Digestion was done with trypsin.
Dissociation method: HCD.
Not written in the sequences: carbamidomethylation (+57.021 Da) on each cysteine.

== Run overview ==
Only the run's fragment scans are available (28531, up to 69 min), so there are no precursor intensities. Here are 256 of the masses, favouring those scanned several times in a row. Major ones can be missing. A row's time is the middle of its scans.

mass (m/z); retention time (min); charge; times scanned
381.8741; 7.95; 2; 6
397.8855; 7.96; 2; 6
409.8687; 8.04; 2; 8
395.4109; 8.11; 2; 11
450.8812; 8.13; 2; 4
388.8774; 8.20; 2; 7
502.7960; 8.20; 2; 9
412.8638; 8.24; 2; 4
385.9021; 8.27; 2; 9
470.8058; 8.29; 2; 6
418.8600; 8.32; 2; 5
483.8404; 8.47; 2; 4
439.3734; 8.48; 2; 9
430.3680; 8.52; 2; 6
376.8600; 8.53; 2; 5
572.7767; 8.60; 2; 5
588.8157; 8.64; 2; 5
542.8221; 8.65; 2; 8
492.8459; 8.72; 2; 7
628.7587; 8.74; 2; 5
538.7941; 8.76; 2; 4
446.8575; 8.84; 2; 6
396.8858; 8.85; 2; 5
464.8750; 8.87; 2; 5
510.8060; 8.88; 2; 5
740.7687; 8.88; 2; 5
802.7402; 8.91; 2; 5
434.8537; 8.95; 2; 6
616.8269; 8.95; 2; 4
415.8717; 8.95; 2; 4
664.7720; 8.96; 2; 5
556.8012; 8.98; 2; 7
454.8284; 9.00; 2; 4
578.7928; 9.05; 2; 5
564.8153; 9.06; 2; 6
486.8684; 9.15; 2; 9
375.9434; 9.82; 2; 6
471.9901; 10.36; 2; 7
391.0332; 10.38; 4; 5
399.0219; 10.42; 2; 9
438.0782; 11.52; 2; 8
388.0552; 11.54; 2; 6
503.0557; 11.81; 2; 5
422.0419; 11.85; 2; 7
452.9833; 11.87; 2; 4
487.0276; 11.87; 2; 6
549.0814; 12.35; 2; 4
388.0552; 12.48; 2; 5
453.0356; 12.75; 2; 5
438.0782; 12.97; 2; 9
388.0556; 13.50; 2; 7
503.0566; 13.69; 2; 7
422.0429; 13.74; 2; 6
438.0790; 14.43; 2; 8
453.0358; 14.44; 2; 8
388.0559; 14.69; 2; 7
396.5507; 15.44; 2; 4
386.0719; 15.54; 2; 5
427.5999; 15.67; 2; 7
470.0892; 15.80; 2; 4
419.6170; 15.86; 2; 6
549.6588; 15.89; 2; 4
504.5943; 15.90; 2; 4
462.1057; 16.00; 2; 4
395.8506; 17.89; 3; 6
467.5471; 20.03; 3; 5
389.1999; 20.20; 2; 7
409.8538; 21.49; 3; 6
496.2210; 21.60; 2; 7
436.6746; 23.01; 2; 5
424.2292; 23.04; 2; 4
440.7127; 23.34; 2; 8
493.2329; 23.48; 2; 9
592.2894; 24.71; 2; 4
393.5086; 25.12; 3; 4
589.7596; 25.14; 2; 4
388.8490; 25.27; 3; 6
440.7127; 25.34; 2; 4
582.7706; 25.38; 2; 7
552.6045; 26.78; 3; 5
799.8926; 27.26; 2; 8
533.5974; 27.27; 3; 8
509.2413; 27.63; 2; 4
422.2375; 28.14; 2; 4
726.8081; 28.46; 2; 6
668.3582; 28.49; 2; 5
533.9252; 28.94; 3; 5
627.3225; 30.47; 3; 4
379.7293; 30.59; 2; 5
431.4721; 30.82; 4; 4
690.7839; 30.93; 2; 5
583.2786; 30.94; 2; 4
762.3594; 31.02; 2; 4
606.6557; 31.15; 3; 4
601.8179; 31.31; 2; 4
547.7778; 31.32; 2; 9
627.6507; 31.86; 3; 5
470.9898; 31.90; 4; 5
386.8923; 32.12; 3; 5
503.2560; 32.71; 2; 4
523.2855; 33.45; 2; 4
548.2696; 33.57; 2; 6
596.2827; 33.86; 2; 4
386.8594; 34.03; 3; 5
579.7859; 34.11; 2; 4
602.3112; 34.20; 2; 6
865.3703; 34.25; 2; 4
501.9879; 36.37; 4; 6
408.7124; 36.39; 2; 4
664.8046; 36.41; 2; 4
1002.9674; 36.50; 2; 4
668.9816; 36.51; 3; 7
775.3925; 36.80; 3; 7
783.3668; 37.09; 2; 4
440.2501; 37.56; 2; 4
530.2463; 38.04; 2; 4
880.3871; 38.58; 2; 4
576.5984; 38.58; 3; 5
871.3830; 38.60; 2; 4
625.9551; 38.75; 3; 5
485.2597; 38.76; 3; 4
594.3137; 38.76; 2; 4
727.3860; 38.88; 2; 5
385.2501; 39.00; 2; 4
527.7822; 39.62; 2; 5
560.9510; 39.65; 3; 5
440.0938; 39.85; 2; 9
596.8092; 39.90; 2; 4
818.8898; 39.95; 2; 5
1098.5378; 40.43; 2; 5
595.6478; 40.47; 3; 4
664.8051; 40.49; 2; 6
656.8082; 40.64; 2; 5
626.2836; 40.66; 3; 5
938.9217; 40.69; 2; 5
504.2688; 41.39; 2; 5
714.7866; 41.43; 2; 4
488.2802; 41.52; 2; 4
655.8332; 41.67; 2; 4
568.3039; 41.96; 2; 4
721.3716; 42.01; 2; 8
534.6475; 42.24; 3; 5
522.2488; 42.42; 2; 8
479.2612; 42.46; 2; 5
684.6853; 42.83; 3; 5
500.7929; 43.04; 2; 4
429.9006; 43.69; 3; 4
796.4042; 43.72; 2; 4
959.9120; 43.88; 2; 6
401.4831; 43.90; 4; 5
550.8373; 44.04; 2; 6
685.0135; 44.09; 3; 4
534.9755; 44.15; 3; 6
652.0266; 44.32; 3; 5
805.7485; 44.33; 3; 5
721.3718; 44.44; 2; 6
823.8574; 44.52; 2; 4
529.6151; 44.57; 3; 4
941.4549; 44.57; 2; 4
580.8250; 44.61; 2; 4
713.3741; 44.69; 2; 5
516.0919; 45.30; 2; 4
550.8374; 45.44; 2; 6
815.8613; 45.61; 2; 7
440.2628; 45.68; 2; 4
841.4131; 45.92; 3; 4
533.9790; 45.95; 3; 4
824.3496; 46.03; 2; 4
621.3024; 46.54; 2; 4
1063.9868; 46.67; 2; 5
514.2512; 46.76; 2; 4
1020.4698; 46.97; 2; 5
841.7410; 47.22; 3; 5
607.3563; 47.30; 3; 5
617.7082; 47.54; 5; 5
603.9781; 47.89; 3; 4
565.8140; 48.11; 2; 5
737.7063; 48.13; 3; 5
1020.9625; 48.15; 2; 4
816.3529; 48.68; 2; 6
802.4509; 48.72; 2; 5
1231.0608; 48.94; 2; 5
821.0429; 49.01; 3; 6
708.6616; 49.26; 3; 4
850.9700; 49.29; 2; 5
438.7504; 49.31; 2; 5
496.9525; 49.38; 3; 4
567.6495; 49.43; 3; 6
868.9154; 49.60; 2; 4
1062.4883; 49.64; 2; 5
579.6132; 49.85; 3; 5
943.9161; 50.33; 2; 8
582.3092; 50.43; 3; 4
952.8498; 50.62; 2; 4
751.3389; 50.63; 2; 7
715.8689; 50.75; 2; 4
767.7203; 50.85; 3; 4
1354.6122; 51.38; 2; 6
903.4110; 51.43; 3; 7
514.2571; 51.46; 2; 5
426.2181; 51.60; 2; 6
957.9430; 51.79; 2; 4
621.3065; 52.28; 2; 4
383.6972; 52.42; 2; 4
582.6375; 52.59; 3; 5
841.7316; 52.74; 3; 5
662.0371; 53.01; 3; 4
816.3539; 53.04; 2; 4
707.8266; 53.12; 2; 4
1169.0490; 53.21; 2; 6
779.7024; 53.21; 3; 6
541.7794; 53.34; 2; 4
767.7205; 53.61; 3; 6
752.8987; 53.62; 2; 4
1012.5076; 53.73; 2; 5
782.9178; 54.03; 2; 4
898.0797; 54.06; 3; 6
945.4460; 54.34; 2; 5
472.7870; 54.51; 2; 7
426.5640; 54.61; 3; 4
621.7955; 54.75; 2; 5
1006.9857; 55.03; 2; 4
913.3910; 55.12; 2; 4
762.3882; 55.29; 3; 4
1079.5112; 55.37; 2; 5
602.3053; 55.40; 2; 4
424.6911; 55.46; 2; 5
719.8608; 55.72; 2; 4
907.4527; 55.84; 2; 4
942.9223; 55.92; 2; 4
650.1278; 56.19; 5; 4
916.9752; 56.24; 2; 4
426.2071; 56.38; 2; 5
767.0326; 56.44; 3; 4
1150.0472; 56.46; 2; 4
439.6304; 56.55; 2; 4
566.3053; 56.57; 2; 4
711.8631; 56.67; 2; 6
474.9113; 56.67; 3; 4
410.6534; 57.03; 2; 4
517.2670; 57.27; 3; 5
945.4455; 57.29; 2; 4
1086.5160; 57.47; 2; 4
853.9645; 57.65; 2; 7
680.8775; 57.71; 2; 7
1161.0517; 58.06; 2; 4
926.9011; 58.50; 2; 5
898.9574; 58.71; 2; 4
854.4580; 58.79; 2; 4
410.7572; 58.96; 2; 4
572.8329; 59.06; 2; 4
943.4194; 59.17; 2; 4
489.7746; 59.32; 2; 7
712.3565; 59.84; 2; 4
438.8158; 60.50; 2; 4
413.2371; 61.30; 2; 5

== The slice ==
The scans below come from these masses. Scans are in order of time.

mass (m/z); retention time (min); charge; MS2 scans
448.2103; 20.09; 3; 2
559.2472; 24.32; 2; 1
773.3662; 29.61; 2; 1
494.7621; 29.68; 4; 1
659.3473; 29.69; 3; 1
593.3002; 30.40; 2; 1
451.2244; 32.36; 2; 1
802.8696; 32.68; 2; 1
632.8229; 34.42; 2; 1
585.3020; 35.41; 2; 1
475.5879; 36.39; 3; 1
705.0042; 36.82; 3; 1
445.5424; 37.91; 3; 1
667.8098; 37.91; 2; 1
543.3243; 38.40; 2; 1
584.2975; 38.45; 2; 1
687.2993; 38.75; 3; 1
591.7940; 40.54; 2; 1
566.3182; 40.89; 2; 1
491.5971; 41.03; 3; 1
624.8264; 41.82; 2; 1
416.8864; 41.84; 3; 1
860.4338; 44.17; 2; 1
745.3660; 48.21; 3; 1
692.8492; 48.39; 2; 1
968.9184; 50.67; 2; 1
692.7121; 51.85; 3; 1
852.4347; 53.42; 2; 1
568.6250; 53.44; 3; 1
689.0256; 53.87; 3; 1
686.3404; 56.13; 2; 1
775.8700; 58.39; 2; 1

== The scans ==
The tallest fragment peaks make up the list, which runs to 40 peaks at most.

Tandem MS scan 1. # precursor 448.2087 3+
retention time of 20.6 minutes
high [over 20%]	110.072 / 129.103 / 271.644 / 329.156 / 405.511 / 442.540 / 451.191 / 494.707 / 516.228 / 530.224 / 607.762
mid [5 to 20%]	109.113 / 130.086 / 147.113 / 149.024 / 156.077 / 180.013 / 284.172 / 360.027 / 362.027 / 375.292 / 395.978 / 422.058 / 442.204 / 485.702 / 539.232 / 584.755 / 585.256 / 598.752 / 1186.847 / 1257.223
Peptide matches: {"RRNDDEDSAHK": "firm, 99%"}
Ion assignments: imm. H at 110.072 | y1-H2O at 129.103 | y1-NH3 at 130.086 | y1 at 147.113 | b4++ at 271.644 | y2 at 284.172 | b5++ at 329.156 | p-H2O+++ at 442.204 | p-H2O+++ 13C at 442.540 | b7++ at 451.191 | b8-H2O++ at 485.702 | b8++ at 494.707 | b9++ at 530.224 | y10-H2O++ at 584.755 | y10-H2O++ 13C at 585.256 | b10++ at 598.752

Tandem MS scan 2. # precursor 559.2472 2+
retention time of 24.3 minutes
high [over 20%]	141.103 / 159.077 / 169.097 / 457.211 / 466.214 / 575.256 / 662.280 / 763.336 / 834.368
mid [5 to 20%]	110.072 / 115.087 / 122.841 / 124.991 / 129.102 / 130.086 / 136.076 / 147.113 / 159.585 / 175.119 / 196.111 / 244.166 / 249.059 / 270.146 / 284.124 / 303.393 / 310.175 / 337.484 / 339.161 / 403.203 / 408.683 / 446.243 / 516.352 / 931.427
Peptide matches: {"DAPATSGDNNR": "firm, 99%"}
Ion assignments: internal-AP-CO at 141.103 | a2 at 159.077 | internal-AP at 169.097 | y1 at 175.119 | internal-PAT at 270.146 | b3 at 284.124 | y3 at 403.203 | y8-H2O++ at 408.683 | y9-H2O++ at 457.211 | y9++ at 466.214 | y5 at 575.256 | y6 at 662.280 | y7 at 763.336 | y8 at 834.368 | y9 at 931.427

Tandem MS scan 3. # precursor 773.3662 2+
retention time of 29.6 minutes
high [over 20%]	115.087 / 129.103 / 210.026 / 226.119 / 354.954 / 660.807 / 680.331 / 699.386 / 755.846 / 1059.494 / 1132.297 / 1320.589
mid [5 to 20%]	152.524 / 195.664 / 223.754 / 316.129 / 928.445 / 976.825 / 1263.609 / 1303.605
Peptide matches: {"PQGGFMNDGQRPNK": "good, 90%"}
Ion assignments: y1-H2O at 129.103 | b2 at 226.119 | y12++ at 660.807 | y6 at 699.386 | y8 at 928.445 | y9 at 1059.494 | y11 at 1263.609 | y12-NH3 at 1303.605 | y12 at 1320.589

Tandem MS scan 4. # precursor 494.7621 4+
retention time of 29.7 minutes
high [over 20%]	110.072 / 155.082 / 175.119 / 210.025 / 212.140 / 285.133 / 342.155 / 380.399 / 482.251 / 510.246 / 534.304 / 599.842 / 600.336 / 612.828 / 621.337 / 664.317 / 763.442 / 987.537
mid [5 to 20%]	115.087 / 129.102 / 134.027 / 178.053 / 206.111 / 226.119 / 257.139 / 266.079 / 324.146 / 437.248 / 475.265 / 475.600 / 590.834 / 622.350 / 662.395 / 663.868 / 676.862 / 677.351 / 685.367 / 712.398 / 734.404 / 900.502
Peptide matches: {"HFGPAPGAPR[+0.9840]SHTKPYVR": "good, 90%"}
Ion assignments: imm. H at 110.072 | internal-GP at 155.082 | y1 at 175.119 | internal-GPA at 226.119 | a2 at 257.139 | b2 at 285.133 | b3-H2O at 324.146 | b3 at 342.155 | y3 at 437.248 | a5 at 482.251 | b5 at 510.246 | y4 at 534.304 | y10-NH3++ at 612.828 | y10++ at 621.337 | y5 at 662.395 | b7 at 664.317 | y12-NH3++ at 676.862 | y12++ at 685.367 | y6 at 763.442 | y7 at 900.502 | y8 at 987.537

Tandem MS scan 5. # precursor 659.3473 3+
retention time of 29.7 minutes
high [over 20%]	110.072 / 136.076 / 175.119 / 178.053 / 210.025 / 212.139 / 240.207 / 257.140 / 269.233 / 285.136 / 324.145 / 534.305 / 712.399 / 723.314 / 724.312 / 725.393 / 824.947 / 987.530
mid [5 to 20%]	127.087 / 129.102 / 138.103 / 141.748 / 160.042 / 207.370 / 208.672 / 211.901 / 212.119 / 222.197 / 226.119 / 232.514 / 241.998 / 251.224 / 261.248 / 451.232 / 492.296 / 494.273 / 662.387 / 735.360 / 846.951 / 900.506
Peptide matches: {"HFGPAPGAPRSHTKPYVR with an M+1 precursor": "fair, 65%", "something else": "speculative, 35%"}
Ion assignments: imm. H at 110.072 | imm. Y at 136.076 | y1 at 175.119 | internal-GPA at 226.119 | a2 at 257.140 | b2 at 285.136 | b3-H2O at 324.145 | y8++ at 494.273 | y4 at 534.305 | b8 at 735.360 | y7 at 900.506 | y8 at 987.530

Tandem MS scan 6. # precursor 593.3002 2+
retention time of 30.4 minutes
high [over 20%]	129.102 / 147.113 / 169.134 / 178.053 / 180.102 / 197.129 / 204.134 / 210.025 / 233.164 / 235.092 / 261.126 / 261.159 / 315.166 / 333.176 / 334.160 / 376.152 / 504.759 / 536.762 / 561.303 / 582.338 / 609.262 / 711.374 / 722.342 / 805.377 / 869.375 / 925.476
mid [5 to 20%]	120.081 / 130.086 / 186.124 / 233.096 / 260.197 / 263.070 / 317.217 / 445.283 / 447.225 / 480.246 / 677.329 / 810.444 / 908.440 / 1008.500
Peptide matches: {"LM[+15.9949]DVEHQIGK": "firm, 99%"}
Ion assignments: y1-H2O at 129.102 | y1-NH3 at 130.086 | y1 at 147.113 | y2-H2O at 186.124 | b2-CH4SO at 197.129 | y2 at 204.134 | b2 at 261.126 | y3 at 317.217 | b3 at 376.152 | y4 at 445.283 | y9-CH4SO++ at 504.759 | y9++ at 536.762 | p-CH4SO++ at 561.303 | y5 at 582.338 | y6 at 711.374 | b7-CH4SO at 805.377 | y7 at 810.444 | b7 at 869.375 | y8-NH3 at 908.440 | y8 at 925.476

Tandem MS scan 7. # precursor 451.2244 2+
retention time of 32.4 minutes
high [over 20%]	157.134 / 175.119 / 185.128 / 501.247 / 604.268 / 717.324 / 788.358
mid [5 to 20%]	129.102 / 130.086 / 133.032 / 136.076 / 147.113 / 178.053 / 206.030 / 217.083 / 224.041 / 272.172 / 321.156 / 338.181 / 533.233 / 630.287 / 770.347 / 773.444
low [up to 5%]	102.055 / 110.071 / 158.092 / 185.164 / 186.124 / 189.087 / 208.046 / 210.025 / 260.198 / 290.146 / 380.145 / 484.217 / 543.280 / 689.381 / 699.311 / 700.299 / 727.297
Peptide matches: {"LASEYYR": "firm, 99%"}
Ion assignments: imm. E at 102.055 | imm. Y at 136.076 | a2 at 157.134 | y1-NH3 at 158.092 | y1 at 175.119 | b2 at 185.128 | internal-SE-CO at 189.087 | internal-SE at 217.083 | y2-NH3 at 321.156 | y2 at 338.181 | internal-SEY at 380.145 | y3-NH3 at 484.217 | y3 at 501.247 | y4 at 630.287 | y5-H2O at 699.311 | y5-NH3 at 700.299 | y5 at 717.324 | y6-H2O at 770.347 | y6 at 788.358

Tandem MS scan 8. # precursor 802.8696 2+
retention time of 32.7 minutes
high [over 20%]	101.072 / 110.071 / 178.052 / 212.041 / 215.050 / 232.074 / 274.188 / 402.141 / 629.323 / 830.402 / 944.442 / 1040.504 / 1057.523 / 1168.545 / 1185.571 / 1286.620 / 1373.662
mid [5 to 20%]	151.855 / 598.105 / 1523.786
Peptide matches: {"ACSTQLNSNPEEVR": "firm, 99%"}
Ion assignments: imm. Q at 101.072 | b2 at 232.074 | y2 at 274.188 | b4-H2O at 402.141 | y5 at 629.323 | y7 at 830.402 | y8 at 944.442 | y9-NH3 at 1040.504 | y9 at 1057.523 | y10-NH3 at 1168.545 | y10 at 1185.571 | y11 at 1286.620 | y12 at 1373.662

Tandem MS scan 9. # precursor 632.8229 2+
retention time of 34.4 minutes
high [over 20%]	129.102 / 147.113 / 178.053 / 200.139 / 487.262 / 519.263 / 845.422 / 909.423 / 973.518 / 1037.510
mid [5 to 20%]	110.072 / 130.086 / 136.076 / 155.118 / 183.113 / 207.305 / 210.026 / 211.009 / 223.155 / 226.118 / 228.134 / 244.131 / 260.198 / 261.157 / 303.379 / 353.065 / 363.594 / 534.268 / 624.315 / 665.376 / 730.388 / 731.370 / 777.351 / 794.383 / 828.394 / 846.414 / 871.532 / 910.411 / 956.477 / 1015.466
Peptide matches: {"NIKDLM[+15.9949]CLNK": "firm, 99%"}
Ion assignments: y1-H2O at 129.102 | y1-NH3 at 130.086 | y1 at 147.113 | a2 at 200.139 | b2 at 228.134 | y2-NH3 at 244.131 | y2 at 261.157 | y8-CH4SO++ at 487.262 | y8++ at 519.263 | y4 at 534.268 | p-NH3++ at 624.315 | y6-CH4SO at 730.388 | b6 at 731.370 | y6-NH3 at 777.351 | y6 at 794.383 | y7-CH4SO at 845.422 | y7 at 909.423 | y8-CH4SO at 973.518 | y8 at 1037.510

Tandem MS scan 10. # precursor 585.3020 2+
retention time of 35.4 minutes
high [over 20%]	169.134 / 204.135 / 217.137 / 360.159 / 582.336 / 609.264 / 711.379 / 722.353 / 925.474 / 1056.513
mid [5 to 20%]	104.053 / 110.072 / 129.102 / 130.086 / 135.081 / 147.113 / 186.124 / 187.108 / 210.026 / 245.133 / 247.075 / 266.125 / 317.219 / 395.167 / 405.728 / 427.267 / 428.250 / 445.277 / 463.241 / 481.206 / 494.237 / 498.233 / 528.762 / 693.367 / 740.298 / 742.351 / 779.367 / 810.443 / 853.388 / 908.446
Against scan 6, this peptide measures about 16.00 Da lighter. The peaks in common include scan 6's y1, y2, y3, y4, y5, y6, y7 and y8. Shifted by that mass, divided by the ion's charge: that scan's b2 to 245.133, b3 to 360.159, b7 to 853.388, y9++ to 528.762.
Peptide matches: {"LMDVEHQIGK": "firm, 99%"}
Ion assignments: imm. M at 104.053 | imm. H at 110.072 | y1-H2O at 129.102 | y1-NH3 at 130.086 | y1 at 147.113 | y2-H2O at 186.124 | y2-NH3 at 187.108 | y2 at 204.135 | a2 at 217.137 | b2 at 245.133 | internal-MD at 247.075 | internal-HQ at 266.125 | y3 at 317.219 | b3 at 360.159 | internal-EHQ at 395.167 | y7++ at 405.728 | y4-H2O at 427.267 | y4-NH3 at 428.250 | y4 at 445.277 | y8++ at 463.241 | internal-DVEH at 481.206 | internal-VEHQ at 494.237 | y9++ at 528.762 | y5 at 582.336 | y6-H2O at 693.367 | y6 at 711.379 | y7 at 810.443 | b7 at 853.388 | y8-NH3 at 908.446 | y8 at 925.474 | y9 at 1056.513

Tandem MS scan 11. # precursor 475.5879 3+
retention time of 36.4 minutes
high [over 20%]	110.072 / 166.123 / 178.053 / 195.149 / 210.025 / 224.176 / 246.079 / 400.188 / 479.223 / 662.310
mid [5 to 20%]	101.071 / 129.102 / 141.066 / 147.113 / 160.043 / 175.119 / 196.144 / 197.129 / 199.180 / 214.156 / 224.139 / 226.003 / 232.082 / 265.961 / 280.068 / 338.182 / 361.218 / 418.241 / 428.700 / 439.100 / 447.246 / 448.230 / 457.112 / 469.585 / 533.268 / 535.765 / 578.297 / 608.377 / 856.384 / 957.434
Peptide matches: {"QLLLTGHEDGSVR": "firm, 99%"}
Ion assignments: a1 at 101.071 | imm. H at 110.072 | y1 at 175.119 | a2 at 214.156 | b2-H2O at 224.139 | y3 at 361.218 | y7++ at 400.188 | y4 at 418.241 | y8++ at 428.700 | p-H2O+++ at 469.585 | y9++ at 479.223 | y5 at 533.268 | y10++ at 535.765 | b6-H2O at 608.377 | y6 at 662.310 | y8 at 856.384 | y9 at 957.434

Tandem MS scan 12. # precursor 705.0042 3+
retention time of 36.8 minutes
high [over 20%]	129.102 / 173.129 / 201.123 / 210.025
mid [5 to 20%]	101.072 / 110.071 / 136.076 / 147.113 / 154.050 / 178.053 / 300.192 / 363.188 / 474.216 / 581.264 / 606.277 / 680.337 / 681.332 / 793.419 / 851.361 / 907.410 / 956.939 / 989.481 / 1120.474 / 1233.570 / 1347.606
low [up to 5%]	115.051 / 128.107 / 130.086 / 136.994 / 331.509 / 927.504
Peptide matches: {"TVVLSEHNLGDENVNESEK": "good, 90%"}
Ion assignments: imm. H at 110.071 | y1-H2O at 129.102 | y1-NH3 at 130.086 | y1 at 147.113 | a2 at 173.129 | b2 at 201.123 | b3 at 300.192 | y3 at 363.188 | y4-H2O at 474.216 | y5 at 606.277 | y16++ at 907.410 | y17++ at 956.939 | y10 at 1120.474 | y11 at 1233.570 | y12 at 1347.606

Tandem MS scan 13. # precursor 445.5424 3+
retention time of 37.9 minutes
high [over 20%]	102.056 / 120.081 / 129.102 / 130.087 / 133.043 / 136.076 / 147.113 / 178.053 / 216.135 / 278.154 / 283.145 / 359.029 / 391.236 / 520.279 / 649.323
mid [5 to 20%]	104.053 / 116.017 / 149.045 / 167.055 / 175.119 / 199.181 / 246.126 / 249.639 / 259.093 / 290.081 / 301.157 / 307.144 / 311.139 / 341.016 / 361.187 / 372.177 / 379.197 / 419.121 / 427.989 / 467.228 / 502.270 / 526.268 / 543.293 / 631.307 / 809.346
Peptide matches: {"SKYFCEEIMK": "firm, 99%"}
Ion assignments: imm. E at 102.056 | imm. M at 104.053 | imm. F at 120.081 | y1-H2O at 129.102 | y1-NH3 at 130.087 | imm. C(cam) at 133.043 | imm. Y at 136.076 | y1 at 147.113 | b2 at 216.135 | internal-EE at 259.093 | y2 at 278.154 | internal-YF-CO at 283.145 | internal-CE at 290.081 | internal-YF at 311.139 | b3-H2O at 361.187 | internal-EEI at 372.177 | b3 at 379.197 | y3 at 391.236 | internal-CEE at 419.121 | y4-H2O at 502.270 | y4 at 520.279 | b4 at 526.268 | y5-H2O at 631.307 | y5 at 649.323 | y6 at 809.346

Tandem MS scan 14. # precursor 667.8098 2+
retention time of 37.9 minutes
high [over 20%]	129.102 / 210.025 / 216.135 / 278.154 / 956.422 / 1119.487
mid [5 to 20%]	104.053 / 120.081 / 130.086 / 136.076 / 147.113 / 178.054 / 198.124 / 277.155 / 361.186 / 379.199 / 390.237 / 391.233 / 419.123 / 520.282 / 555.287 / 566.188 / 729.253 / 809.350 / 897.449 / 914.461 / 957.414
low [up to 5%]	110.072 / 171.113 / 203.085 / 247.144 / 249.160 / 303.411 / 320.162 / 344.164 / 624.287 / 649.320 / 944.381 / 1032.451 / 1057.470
Same neutral mass as scan 13, at another charge and at about the same time. Recurring here: that scan's b2, b3, y1, y2, y3, y4, y5 and y6.
Peptide matches: {"SKYFCEEIMK": "firm, 99%"}
Ion assignments: imm. M at 104.053 | imm. F at 120.081 | y1-H2O at 129.102 | y1-NH3 at 130.086 | imm. Y at 136.076 | y1 at 147.113 | b2-H2O at 198.124 | b2 at 216.135 | y2 at 278.154 | b3-H2O at 361.186 | b3 at 379.199 | y3 at 391.233 | internal-CEE at 419.123 | y4 at 520.282 | y9++ at 624.287 | y5 at 649.320 | y6 at 809.350 | b7 at 944.381 | y7 at 956.422 | b8 at 1057.470 | y8 at 1119.487

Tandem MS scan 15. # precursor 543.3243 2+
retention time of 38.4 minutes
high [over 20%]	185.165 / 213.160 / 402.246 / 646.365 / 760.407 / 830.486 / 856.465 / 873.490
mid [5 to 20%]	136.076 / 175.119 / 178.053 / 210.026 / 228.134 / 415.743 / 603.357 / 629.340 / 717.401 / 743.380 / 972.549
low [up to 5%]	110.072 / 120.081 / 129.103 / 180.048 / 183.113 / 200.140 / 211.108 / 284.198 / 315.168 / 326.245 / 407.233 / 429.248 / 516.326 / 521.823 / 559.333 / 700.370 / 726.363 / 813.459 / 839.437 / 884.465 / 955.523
Peptide matches: {"LVLNSR[+0.9840]GGLR": "good, 90%"}
Ion assignments: y1 at 175.119 | a2 at 185.165 | internal-LN-CO at 200.140 | b2 at 213.160 | internal-LN at 228.134 | internal-LNS at 315.168 | b3 at 326.245 | y4 at 402.246 | y5 at 559.333 | y6-NH3 at 629.340 | y6 at 646.365 | y7-NH3 at 743.380 | y7 at 760.407 | y8-NH3 at 856.465 | y8 at 873.490

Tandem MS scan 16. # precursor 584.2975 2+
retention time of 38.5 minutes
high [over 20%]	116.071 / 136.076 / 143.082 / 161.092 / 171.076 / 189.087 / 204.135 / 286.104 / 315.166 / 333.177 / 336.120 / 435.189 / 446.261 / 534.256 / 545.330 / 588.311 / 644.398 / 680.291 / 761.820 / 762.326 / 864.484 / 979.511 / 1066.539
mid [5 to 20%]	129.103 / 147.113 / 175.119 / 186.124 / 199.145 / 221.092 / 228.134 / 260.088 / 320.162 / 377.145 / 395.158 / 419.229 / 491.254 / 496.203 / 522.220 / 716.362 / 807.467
Peptide matches: {"TSDGYVVIEGK": "firm, 99%"}
Ion assignments: y1-H2O at 129.103 | imm. Y at 136.076 | y1 at 147.113 | a2 at 161.092 | b2-H2O at 171.076 | y2-H2O at 186.124 | b2 at 189.087 | internal-VV at 199.145 | y2 at 204.135 | internal-GY at 221.092 | internal-SDG at 260.088 | b3-H2O at 286.104 | y3-H2O at 315.166 | internal-GYV at 320.162 | y3 at 333.177 | internal-DGY at 336.120 | internal-GYVV at 419.229 | internal-DGYV at 435.189 | y4 at 446.261 | y5 at 545.330 | y6 at 644.398 | y7 at 807.467 | y8 at 864.484 | y9 at 979.511 | y10 at 1066.539

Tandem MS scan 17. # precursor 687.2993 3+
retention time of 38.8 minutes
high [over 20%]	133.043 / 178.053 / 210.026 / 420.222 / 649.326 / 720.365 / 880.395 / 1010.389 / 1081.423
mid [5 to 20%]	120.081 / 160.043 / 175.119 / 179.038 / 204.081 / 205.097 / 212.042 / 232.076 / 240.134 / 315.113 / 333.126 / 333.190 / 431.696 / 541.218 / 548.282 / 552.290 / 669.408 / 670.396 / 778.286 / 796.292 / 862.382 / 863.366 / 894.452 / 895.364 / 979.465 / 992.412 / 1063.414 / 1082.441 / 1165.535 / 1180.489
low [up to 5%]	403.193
Peptide matches: {"FGASGSCEVDAVCATQSGTR": "firm, 99%"}
Ion assignments: imm. F at 120.081 | imm. C(cam) at 133.043 | y1 at 175.119 | internal-CA-CO at 204.081 | b2 at 205.097 | internal-CA at 232.076 | internal-CAT-H2O at 315.113 | internal-CAT at 333.126 | y3 at 333.190 | y4-NH3 at 403.193 | y4 at 420.222 | y8-H2O++ at 431.696 | y5 at 548.282 | y6 at 649.326 | y7 at 720.365 | b8-H2O at 778.286 | b8 at 796.292 | y8-H2O at 862.382 | y8-NH3 at 863.366 | y8 at 880.395 | b9 at 895.364 | y9 at 979.465 | b10 at 1010.389 | b11-H2O at 1063.414 | b11 at 1081.423 | y11 at 1165.535 | b12 at 1180.489

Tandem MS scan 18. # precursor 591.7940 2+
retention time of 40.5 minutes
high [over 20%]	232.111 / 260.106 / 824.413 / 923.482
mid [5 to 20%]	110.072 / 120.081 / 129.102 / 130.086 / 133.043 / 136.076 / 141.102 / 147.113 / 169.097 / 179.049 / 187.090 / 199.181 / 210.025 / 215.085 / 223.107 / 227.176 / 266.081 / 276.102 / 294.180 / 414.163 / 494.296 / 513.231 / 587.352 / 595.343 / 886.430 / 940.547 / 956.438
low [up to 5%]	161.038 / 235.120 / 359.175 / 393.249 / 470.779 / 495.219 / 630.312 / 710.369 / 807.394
Peptide matches: {"CVVNDTTVFK": "firm, 99%"}
Ion assignments: imm. F at 120.081 | y1-H2O at 129.102 | y1-NH3 at 130.086 | a1 at 133.043 | y1 at 147.113 | a2 at 232.111 | b2 at 260.106 | y2 at 294.180 | b3 at 359.175 | y3 at 393.249 | y4 at 494.296 | y5 at 595.343 | y6 at 710.369 | y7-NH3 at 807.394 | y7 at 824.413 | y8 at 923.482

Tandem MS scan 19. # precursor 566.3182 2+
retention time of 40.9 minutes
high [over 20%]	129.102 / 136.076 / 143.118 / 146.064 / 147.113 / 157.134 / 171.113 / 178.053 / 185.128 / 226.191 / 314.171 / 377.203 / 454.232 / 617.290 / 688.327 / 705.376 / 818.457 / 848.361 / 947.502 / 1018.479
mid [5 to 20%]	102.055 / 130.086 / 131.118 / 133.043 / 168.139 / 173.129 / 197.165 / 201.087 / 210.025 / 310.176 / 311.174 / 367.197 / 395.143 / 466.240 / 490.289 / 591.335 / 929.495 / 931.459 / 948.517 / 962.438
Peptide matches: {"LAELNTLTEK": "firm, 99%"}
Ion assignments: imm. E at 102.055 | y1-H2O at 129.102 | y1-NH3 at 130.086 | y1 at 147.113 | a2 at 157.134 | b2 at 185.128 | b3 at 314.171 | y3 at 377.203 | y4 at 490.289 | y5 at 591.335 | y6 at 705.376 | y7 at 818.457 | y8-H2O at 929.495 | y8 at 947.502
Likely interfering peptide: IGLCAYSGYK (2+, m/z 566.28): b2 at 171.113 | y2 at 310.176 | y3 at 367.197 | y4 at 454.232 | y5 at 617.290 | y6 at 688.327 | y7 at 848.361

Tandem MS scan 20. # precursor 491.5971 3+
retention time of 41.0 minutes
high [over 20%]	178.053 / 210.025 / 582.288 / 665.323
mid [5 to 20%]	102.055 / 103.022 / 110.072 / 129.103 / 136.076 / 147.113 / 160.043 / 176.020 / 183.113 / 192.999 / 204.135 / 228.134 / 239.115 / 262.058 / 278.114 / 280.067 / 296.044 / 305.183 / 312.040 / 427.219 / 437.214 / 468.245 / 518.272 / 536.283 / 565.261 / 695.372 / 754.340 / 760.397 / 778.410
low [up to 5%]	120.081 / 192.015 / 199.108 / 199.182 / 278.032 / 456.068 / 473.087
Peptide matches: {"THPTVELLNYTGK": "firm, 99%"}
Ion assignments: imm. E at 102.055 | imm. H at 110.072 | y1-H2O at 129.103 | imm. Y at 136.076 | y1 at 147.113 | y2 at 204.135 | b2 at 239.115 | y3 at 305.183 | internal-PTVE at 427.219 | b4 at 437.214 | y4 at 468.245 | b5-H2O at 518.272 | b5 at 536.283 | y5-NH3 at 565.261 | y5 at 582.288 | b6 at 665.323 | y6 at 695.372 | b7-H2O at 760.397 | b7 at 778.410

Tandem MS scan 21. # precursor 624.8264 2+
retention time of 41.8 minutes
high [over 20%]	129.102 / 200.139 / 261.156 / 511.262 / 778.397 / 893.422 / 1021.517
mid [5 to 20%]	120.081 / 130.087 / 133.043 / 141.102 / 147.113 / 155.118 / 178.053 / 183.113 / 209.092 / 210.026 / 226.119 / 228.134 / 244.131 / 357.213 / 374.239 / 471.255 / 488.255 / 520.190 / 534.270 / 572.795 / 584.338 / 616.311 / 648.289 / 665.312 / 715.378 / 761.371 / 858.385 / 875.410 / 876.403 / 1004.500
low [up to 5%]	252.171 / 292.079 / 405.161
Against scan 9, the neutral mass is about 15.99 Da lighter. Shared peaks include scan 9's b2, y1, y2 and y4. Shifted by that mass, divided by the ion's charge: scan 9's b6 to 715.378, y6 to 778.397, y7 to 893.422, y8 to 1021.517, y8++ to 511.262.
Peptide matches: {"NIKDLMCLNK": "firm, 99%"}
Ion assignments: y1-H2O at 129.102 | y1-NH3 at 130.087 | imm. C(cam) at 133.043 | y1 at 147.113 | a2 at 200.139 | b2 at 228.134 | y2-NH3 at 244.131 | y2 at 261.156 | internal-MC at 292.079 | y3-NH3 at 357.213 | y3 at 374.239 | internal-LMC at 405.161 | b4 at 471.255 | internal-KDLM at 488.255 | y8++ at 511.262 | internal-DLMC at 520.190 | y4 at 534.270 | b5 at 584.338 | p-NH3++ at 616.311 | y5-NH3 at 648.289 | y5 at 665.312 | b6 at 715.378 | y6-NH3 at 761.371 | y6 at 778.397 | b7-NH3 at 858.385 | b7 at 875.410 | y7-NH3 at 876.403 | y7 at 893.422 | y8 at 1021.517

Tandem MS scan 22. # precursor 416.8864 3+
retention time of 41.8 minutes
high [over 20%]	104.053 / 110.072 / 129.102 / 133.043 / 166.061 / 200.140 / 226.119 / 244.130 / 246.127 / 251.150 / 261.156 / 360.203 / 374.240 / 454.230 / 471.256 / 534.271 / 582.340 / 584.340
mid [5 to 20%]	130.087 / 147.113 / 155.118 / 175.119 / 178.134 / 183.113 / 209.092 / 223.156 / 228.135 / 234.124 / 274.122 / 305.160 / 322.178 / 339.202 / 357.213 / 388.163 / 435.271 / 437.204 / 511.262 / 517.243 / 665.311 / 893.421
The same neutral mass as scan 21, in a different charge state and at about the same time. The peaks in common include scan 21's b5, y1, y2, y3, y4, y5, y7 and y8++.
Peptide matches: {"NIKDLMCLNK": "firm, 99%"}
Ion assignments: imm. M at 104.053 | y1-H2O at 129.102 | y1-NH3 at 130.087 | imm. C(cam) at 133.043 | y1 at 147.113 | a2 at 200.140 | b2 at 228.135 | y2-NH3 at 244.130 | internal-CL-CO at 246.127 | y2 at 261.156 | internal-CL at 274.122 | b3-NH3 at 339.202 | y3-NH3 at 357.213 | y3 at 374.240 | internal-CLN at 388.163 | b4-NH3 at 454.230 | b4 at 471.256 | y8++ at 511.262 | y4-NH3 at 517.243 | y4 at 534.271 | b5 at 584.340 | y5 at 665.311 | y7 at 893.421

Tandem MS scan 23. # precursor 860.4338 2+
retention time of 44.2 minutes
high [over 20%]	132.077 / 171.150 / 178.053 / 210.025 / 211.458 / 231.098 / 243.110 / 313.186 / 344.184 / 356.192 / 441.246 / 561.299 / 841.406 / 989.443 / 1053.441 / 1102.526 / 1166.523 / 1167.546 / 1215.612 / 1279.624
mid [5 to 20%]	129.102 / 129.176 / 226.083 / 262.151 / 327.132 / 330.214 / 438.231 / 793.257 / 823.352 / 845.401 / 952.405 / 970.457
Peptide matches: {"VVNQLLTEM[+15.9949]DGIESR": "firm, 99%"}
Ion assignments: a2 at 171.150 | y2 at 262.151 | b3 at 313.186 | internal-LTE at 344.184 | internal-NQL at 356.192 | b4 at 441.246 | y5 at 561.299 | y7 at 823.352 | y8 at 952.405 | y9 at 1053.441 | y10 at 1166.523 | y11 at 1279.624

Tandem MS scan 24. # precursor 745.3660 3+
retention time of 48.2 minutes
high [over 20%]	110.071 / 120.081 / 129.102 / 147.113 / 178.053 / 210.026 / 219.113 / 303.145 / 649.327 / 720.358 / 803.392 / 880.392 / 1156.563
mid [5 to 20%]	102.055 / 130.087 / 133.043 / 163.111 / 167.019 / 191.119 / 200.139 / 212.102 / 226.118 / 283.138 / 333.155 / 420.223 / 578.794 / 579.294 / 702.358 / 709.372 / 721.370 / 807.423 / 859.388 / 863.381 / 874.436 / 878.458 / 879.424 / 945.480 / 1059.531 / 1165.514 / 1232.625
Peptide matches: no peptide assigned

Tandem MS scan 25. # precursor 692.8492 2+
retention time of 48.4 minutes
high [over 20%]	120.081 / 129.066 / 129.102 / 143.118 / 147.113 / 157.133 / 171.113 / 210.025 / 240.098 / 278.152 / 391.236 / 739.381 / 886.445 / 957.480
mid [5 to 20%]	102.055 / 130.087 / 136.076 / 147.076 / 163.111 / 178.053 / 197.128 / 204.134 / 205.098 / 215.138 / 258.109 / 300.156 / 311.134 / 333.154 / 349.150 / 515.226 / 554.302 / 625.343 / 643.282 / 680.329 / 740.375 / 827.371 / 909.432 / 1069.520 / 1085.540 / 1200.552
Peptide matches: {"AVEQAFNAYIMK": "firm, 99%"}
Ion assignments: imm. E at 102.055 | imm. F at 120.081 | y1-H2O at 129.102 | y1-NH3 at 130.087 | imm. Y at 136.076 | a2 at 143.118 | y1 at 147.113 | b2 at 171.113 | internal-EQ-H2O at 240.098 | internal-EQ at 258.109 | y2 at 278.152 | b3 at 300.156 | internal-AFN at 333.154 | internal-NAY at 349.150 | y3 at 391.236 | y4 at 554.302 | y5 at 625.343 | y6 at 739.381 | y7 at 886.445 | y8 at 957.480 | y9 at 1085.540

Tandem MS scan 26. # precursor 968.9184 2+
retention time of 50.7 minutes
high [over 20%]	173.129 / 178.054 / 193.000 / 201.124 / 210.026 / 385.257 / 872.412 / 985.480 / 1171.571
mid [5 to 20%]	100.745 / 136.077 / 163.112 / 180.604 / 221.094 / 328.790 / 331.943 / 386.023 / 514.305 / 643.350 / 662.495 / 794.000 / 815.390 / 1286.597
Peptide matches: {"YGSDGGNDWLGGDEEPLR": "firm, 99%"}
Ion assignments: imm. Y at 136.077 | b2 at 221.094 | y3 at 385.257 | y4 at 514.305 | y5 at 643.350 | y7 at 815.390 | y8 at 872.412 | y9 at 985.480 | y10 at 1171.571 | y11 at 1286.597

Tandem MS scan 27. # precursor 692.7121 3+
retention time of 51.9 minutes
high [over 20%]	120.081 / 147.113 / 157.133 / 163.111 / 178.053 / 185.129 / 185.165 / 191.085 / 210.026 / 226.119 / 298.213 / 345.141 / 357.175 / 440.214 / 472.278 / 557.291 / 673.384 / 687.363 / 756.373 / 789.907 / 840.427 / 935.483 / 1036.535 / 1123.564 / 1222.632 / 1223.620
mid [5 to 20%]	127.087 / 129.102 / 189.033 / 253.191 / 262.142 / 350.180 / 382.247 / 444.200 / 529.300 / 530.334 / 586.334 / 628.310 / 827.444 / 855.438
Peptide matches: {"LALVTGGEIVSTFDSPDKVK": "firm, 99%"}
Ion assignments: imm. F at 120.081 | y1-H2O at 129.102 | y1 at 147.113 | a2 at 157.133 | b2 at 185.129 | b3 at 298.213 | internal-TGGE at 345.141 | internal-GGEI at 357.175 | y4-NH3 at 472.278 | y6 at 673.384 | y15++ at 789.907 | y16++ at 840.427 | y8 at 935.483 | y9 at 1036.535 | y10 at 1123.564 | y11 at 1222.632

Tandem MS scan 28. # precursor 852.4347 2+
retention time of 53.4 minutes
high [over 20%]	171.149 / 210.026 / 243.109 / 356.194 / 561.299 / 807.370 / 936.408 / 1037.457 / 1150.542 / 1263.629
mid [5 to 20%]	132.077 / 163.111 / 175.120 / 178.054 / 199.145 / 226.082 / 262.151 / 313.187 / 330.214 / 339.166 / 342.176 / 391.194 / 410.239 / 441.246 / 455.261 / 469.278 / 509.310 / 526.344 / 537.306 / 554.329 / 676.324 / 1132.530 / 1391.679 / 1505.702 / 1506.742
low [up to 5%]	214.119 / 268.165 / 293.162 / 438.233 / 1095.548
Compared with scan 23, this peptide measures about 16.00 Da lighter. Recurring here: that scan's b3, b4, y2 and y5. Moved by the same mass: that scan's y7 to 807.370, y8 to 936.408, y9 to 1037.457, y10 to 1150.542, y11 to 1263.629.
Peptide matches: {"VVNQLLTEMDGIESR": "firm, 99%"}
Ion assignments: a2 at 171.149 | y1 at 175.120 | b2 at 199.145 | internal-VN at 214.119 | internal-NQ at 243.109 | y2 at 262.151 | b3 at 313.187 | internal-VNQ at 342.176 | internal-NQL at 356.194 | y3 at 391.194 | b4 at 441.246 | internal-VNQL at 455.261 | internal-NQLL at 469.278 | b5-NH3 at 537.306 | b5 at 554.329 | y5 at 561.299 | y6 at 676.324 | y7 at 807.370 | y8 at 936.408 | y9 at 1037.457 | y10-H2O at 1132.530 | y10 at 1150.542 | y11 at 1263.629 | y12 at 1391.679

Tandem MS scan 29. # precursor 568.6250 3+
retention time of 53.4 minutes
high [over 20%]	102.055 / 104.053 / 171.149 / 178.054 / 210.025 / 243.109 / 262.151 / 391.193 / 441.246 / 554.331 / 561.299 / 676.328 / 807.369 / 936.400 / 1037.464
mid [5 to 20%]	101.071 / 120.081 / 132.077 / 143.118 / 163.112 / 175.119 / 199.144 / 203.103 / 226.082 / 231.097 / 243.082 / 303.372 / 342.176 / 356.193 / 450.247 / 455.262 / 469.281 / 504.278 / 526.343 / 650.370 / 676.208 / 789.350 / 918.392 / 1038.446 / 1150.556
The same neutral mass as scan 28, in a different charge state and at about the same time. Shared peaks include scan 28's b5, y1, y2, y3, y5, y6, y7 and y9.
Peptide matches: {"VVNQLLTEMDGIESR": "firm, 99%"}
Ion assignments: imm. Q at 101.071 | imm. E at 102.055 | imm. M at 104.053 | a2 at 171.149 | y1 at 175.119 | b2 at 199.144 | internal-TE-CO at 203.103 | internal-TE at 231.097 | internal-NQ at 243.109 | y2 at 262.151 | internal-VNQ at 342.176 | internal-NQL at 356.193 | y3 at 391.193 | b4 at 441.246 | internal-VNQL at 455.262 | y4 at 504.278 | b5 at 554.331 | y5 at 561.299 | y6 at 676.328 | y7-H2O at 789.350 | y7 at 807.369 | y8-H2O at 918.392 | y9 at 1037.464

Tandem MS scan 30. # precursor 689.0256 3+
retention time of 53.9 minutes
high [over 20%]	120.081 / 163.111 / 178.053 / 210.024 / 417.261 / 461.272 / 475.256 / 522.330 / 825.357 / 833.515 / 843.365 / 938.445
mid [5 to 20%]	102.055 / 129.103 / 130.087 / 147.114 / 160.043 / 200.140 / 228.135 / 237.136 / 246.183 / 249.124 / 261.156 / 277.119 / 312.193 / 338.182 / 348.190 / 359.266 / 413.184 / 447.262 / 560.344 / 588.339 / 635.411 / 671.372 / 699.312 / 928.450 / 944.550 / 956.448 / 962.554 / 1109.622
Peptide matches: {"VHTTMEGSLFEPTLYIVK": "firm, 99%"}
Ion assignments: imm. E at 102.055 | imm. F at 120.081 | y1-H2O at 129.103 | y1-NH3 at 130.087 | y1 at 147.114 | b2 at 237.136 | y2 at 246.183 | internal-FE-CO at 249.124 | internal-FE at 277.119 | internal-PTL at 312.193 | b3 at 338.182 | internal-SLF at 348.190 | y3 at 359.266 | b8-H2O++ at 413.184 | y7++ at 417.261 | internal-PTLY at 475.256 | y4 at 522.330 | internal-PTLYI at 588.339 | y5 at 635.411 | b6 at 699.312 | b8-H2O at 825.357 | y7 at 833.515 | b8 at 843.365 | b9-H2O at 938.445 | y8-H2O at 944.550 | b9 at 956.448 | y8 at 962.554 | y9 at 1109.622

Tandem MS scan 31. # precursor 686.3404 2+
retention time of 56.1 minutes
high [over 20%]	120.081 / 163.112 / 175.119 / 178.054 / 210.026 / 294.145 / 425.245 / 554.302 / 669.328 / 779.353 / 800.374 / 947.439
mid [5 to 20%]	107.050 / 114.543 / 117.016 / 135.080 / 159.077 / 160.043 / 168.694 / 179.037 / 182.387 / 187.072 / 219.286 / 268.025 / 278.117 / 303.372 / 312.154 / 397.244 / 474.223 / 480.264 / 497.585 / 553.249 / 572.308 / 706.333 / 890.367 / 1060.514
Peptide matches: {"[-17.0265]-QTVLFMDEIHR": "firm, 99%"}
Ion assignments: imm. F at 120.081 | y1 at 175.119 | b3-H2O at 294.145 | b3 at 312.154 | a4 at 397.244 | b4 at 425.245 | y7++ at 474.223 | y4 at 554.302 | b5 at 572.308 | y5 at 669.328 | y6 at 800.374 | y7 at 947.439 | b9 at 1060.514

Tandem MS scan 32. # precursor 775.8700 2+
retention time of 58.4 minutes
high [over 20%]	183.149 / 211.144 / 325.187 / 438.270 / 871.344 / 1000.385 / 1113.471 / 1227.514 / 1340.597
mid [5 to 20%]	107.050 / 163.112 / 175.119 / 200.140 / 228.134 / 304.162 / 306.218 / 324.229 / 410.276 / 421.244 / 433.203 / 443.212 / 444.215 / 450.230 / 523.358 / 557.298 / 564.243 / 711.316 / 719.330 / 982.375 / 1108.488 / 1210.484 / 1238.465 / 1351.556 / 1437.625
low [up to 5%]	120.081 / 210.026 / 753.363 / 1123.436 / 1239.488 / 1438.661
Peptide matches: {"LPINIECFMEER": "fair, 75%", "LPLNIECFMEER": "speculative, 25%"}
These differ only by I and L, which have the same mass.
Ion assignments (best match): imm. F at 120.081 | y1 at 175.119 | a2 at 183.149 | internal-IN-CO at 200.140 | b2 at 211.144 | internal-IN at 228.134 | y2 at 304.162 | b3-H2O at 306.218 | b3 at 324.229 | internal-PIN at 325.187 | a4 at 410.276 | b4-NH3 at 421.244 | y3 at 433.203 | b4 at 438.270 | y4 at 564.243 | y5 at 711.316 | y11++ at 719.330 | y6 at 871.344 | y7-H2O at 982.375 | y7 at 1000.385 | y8 at 1113.471 | y9-NH3 at 1210.484 | y9 at 1227.514 | y10 at 1340.597

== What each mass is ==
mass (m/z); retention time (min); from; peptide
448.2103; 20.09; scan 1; RRNDDEDSAHK
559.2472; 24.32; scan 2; DAPATSGDNNR
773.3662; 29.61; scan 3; PQGGFMNDGQRPNK
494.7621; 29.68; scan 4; HFGPAPGAPR[+0.9840]SHTKPYVR
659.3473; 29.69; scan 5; HFGPAPGAPRSHTKPYVR with an M+1 precursor (uncertain)
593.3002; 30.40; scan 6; LM[+15.9949]DVEHQIGK
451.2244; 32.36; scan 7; LASEYYR
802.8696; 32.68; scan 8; ACSTQLNSNPEEVR
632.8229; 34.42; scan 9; NIKDLM[+15.9949]CLNK
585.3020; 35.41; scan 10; LMDVEHQIGK
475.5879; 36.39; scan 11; QLLLTGHEDGSVR
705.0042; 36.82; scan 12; TVVLSEHNLGDENVNESEK
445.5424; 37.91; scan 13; SKYFCEEIMK
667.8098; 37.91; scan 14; SKYFCEEIMK
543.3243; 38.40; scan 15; LVLNSR[+0.9840]GGLR
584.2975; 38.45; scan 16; TSDGYVVIEGK
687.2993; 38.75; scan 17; FGASGSCEVDAVCATQSGTR
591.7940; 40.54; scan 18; CVVNDTTVFK
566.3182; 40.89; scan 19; LAELNTLTEK
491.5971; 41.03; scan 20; THPTVELLNYTGK
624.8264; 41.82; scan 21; NIKDLMCLNK
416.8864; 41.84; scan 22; NIKDLMCLNK
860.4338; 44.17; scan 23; VVNQLLTEM[+15.9949]DGIESR
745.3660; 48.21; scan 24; not assigned
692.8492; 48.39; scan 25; AVEQAFNAYIMK
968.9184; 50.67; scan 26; YGSDGGNDWLGGDEEPLR
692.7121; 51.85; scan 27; LALVTGGEIVSTFDSPDKVK
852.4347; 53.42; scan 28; VVNQLLTEMDGIESR
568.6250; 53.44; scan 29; VVNQLLTEMDGIESR
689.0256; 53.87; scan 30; VHTTMEGSLFEPTLYIVK
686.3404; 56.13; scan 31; [-17.0265]-QTVLFMDEIHR
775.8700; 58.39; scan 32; LPINIECFMEER (I or L uncertain)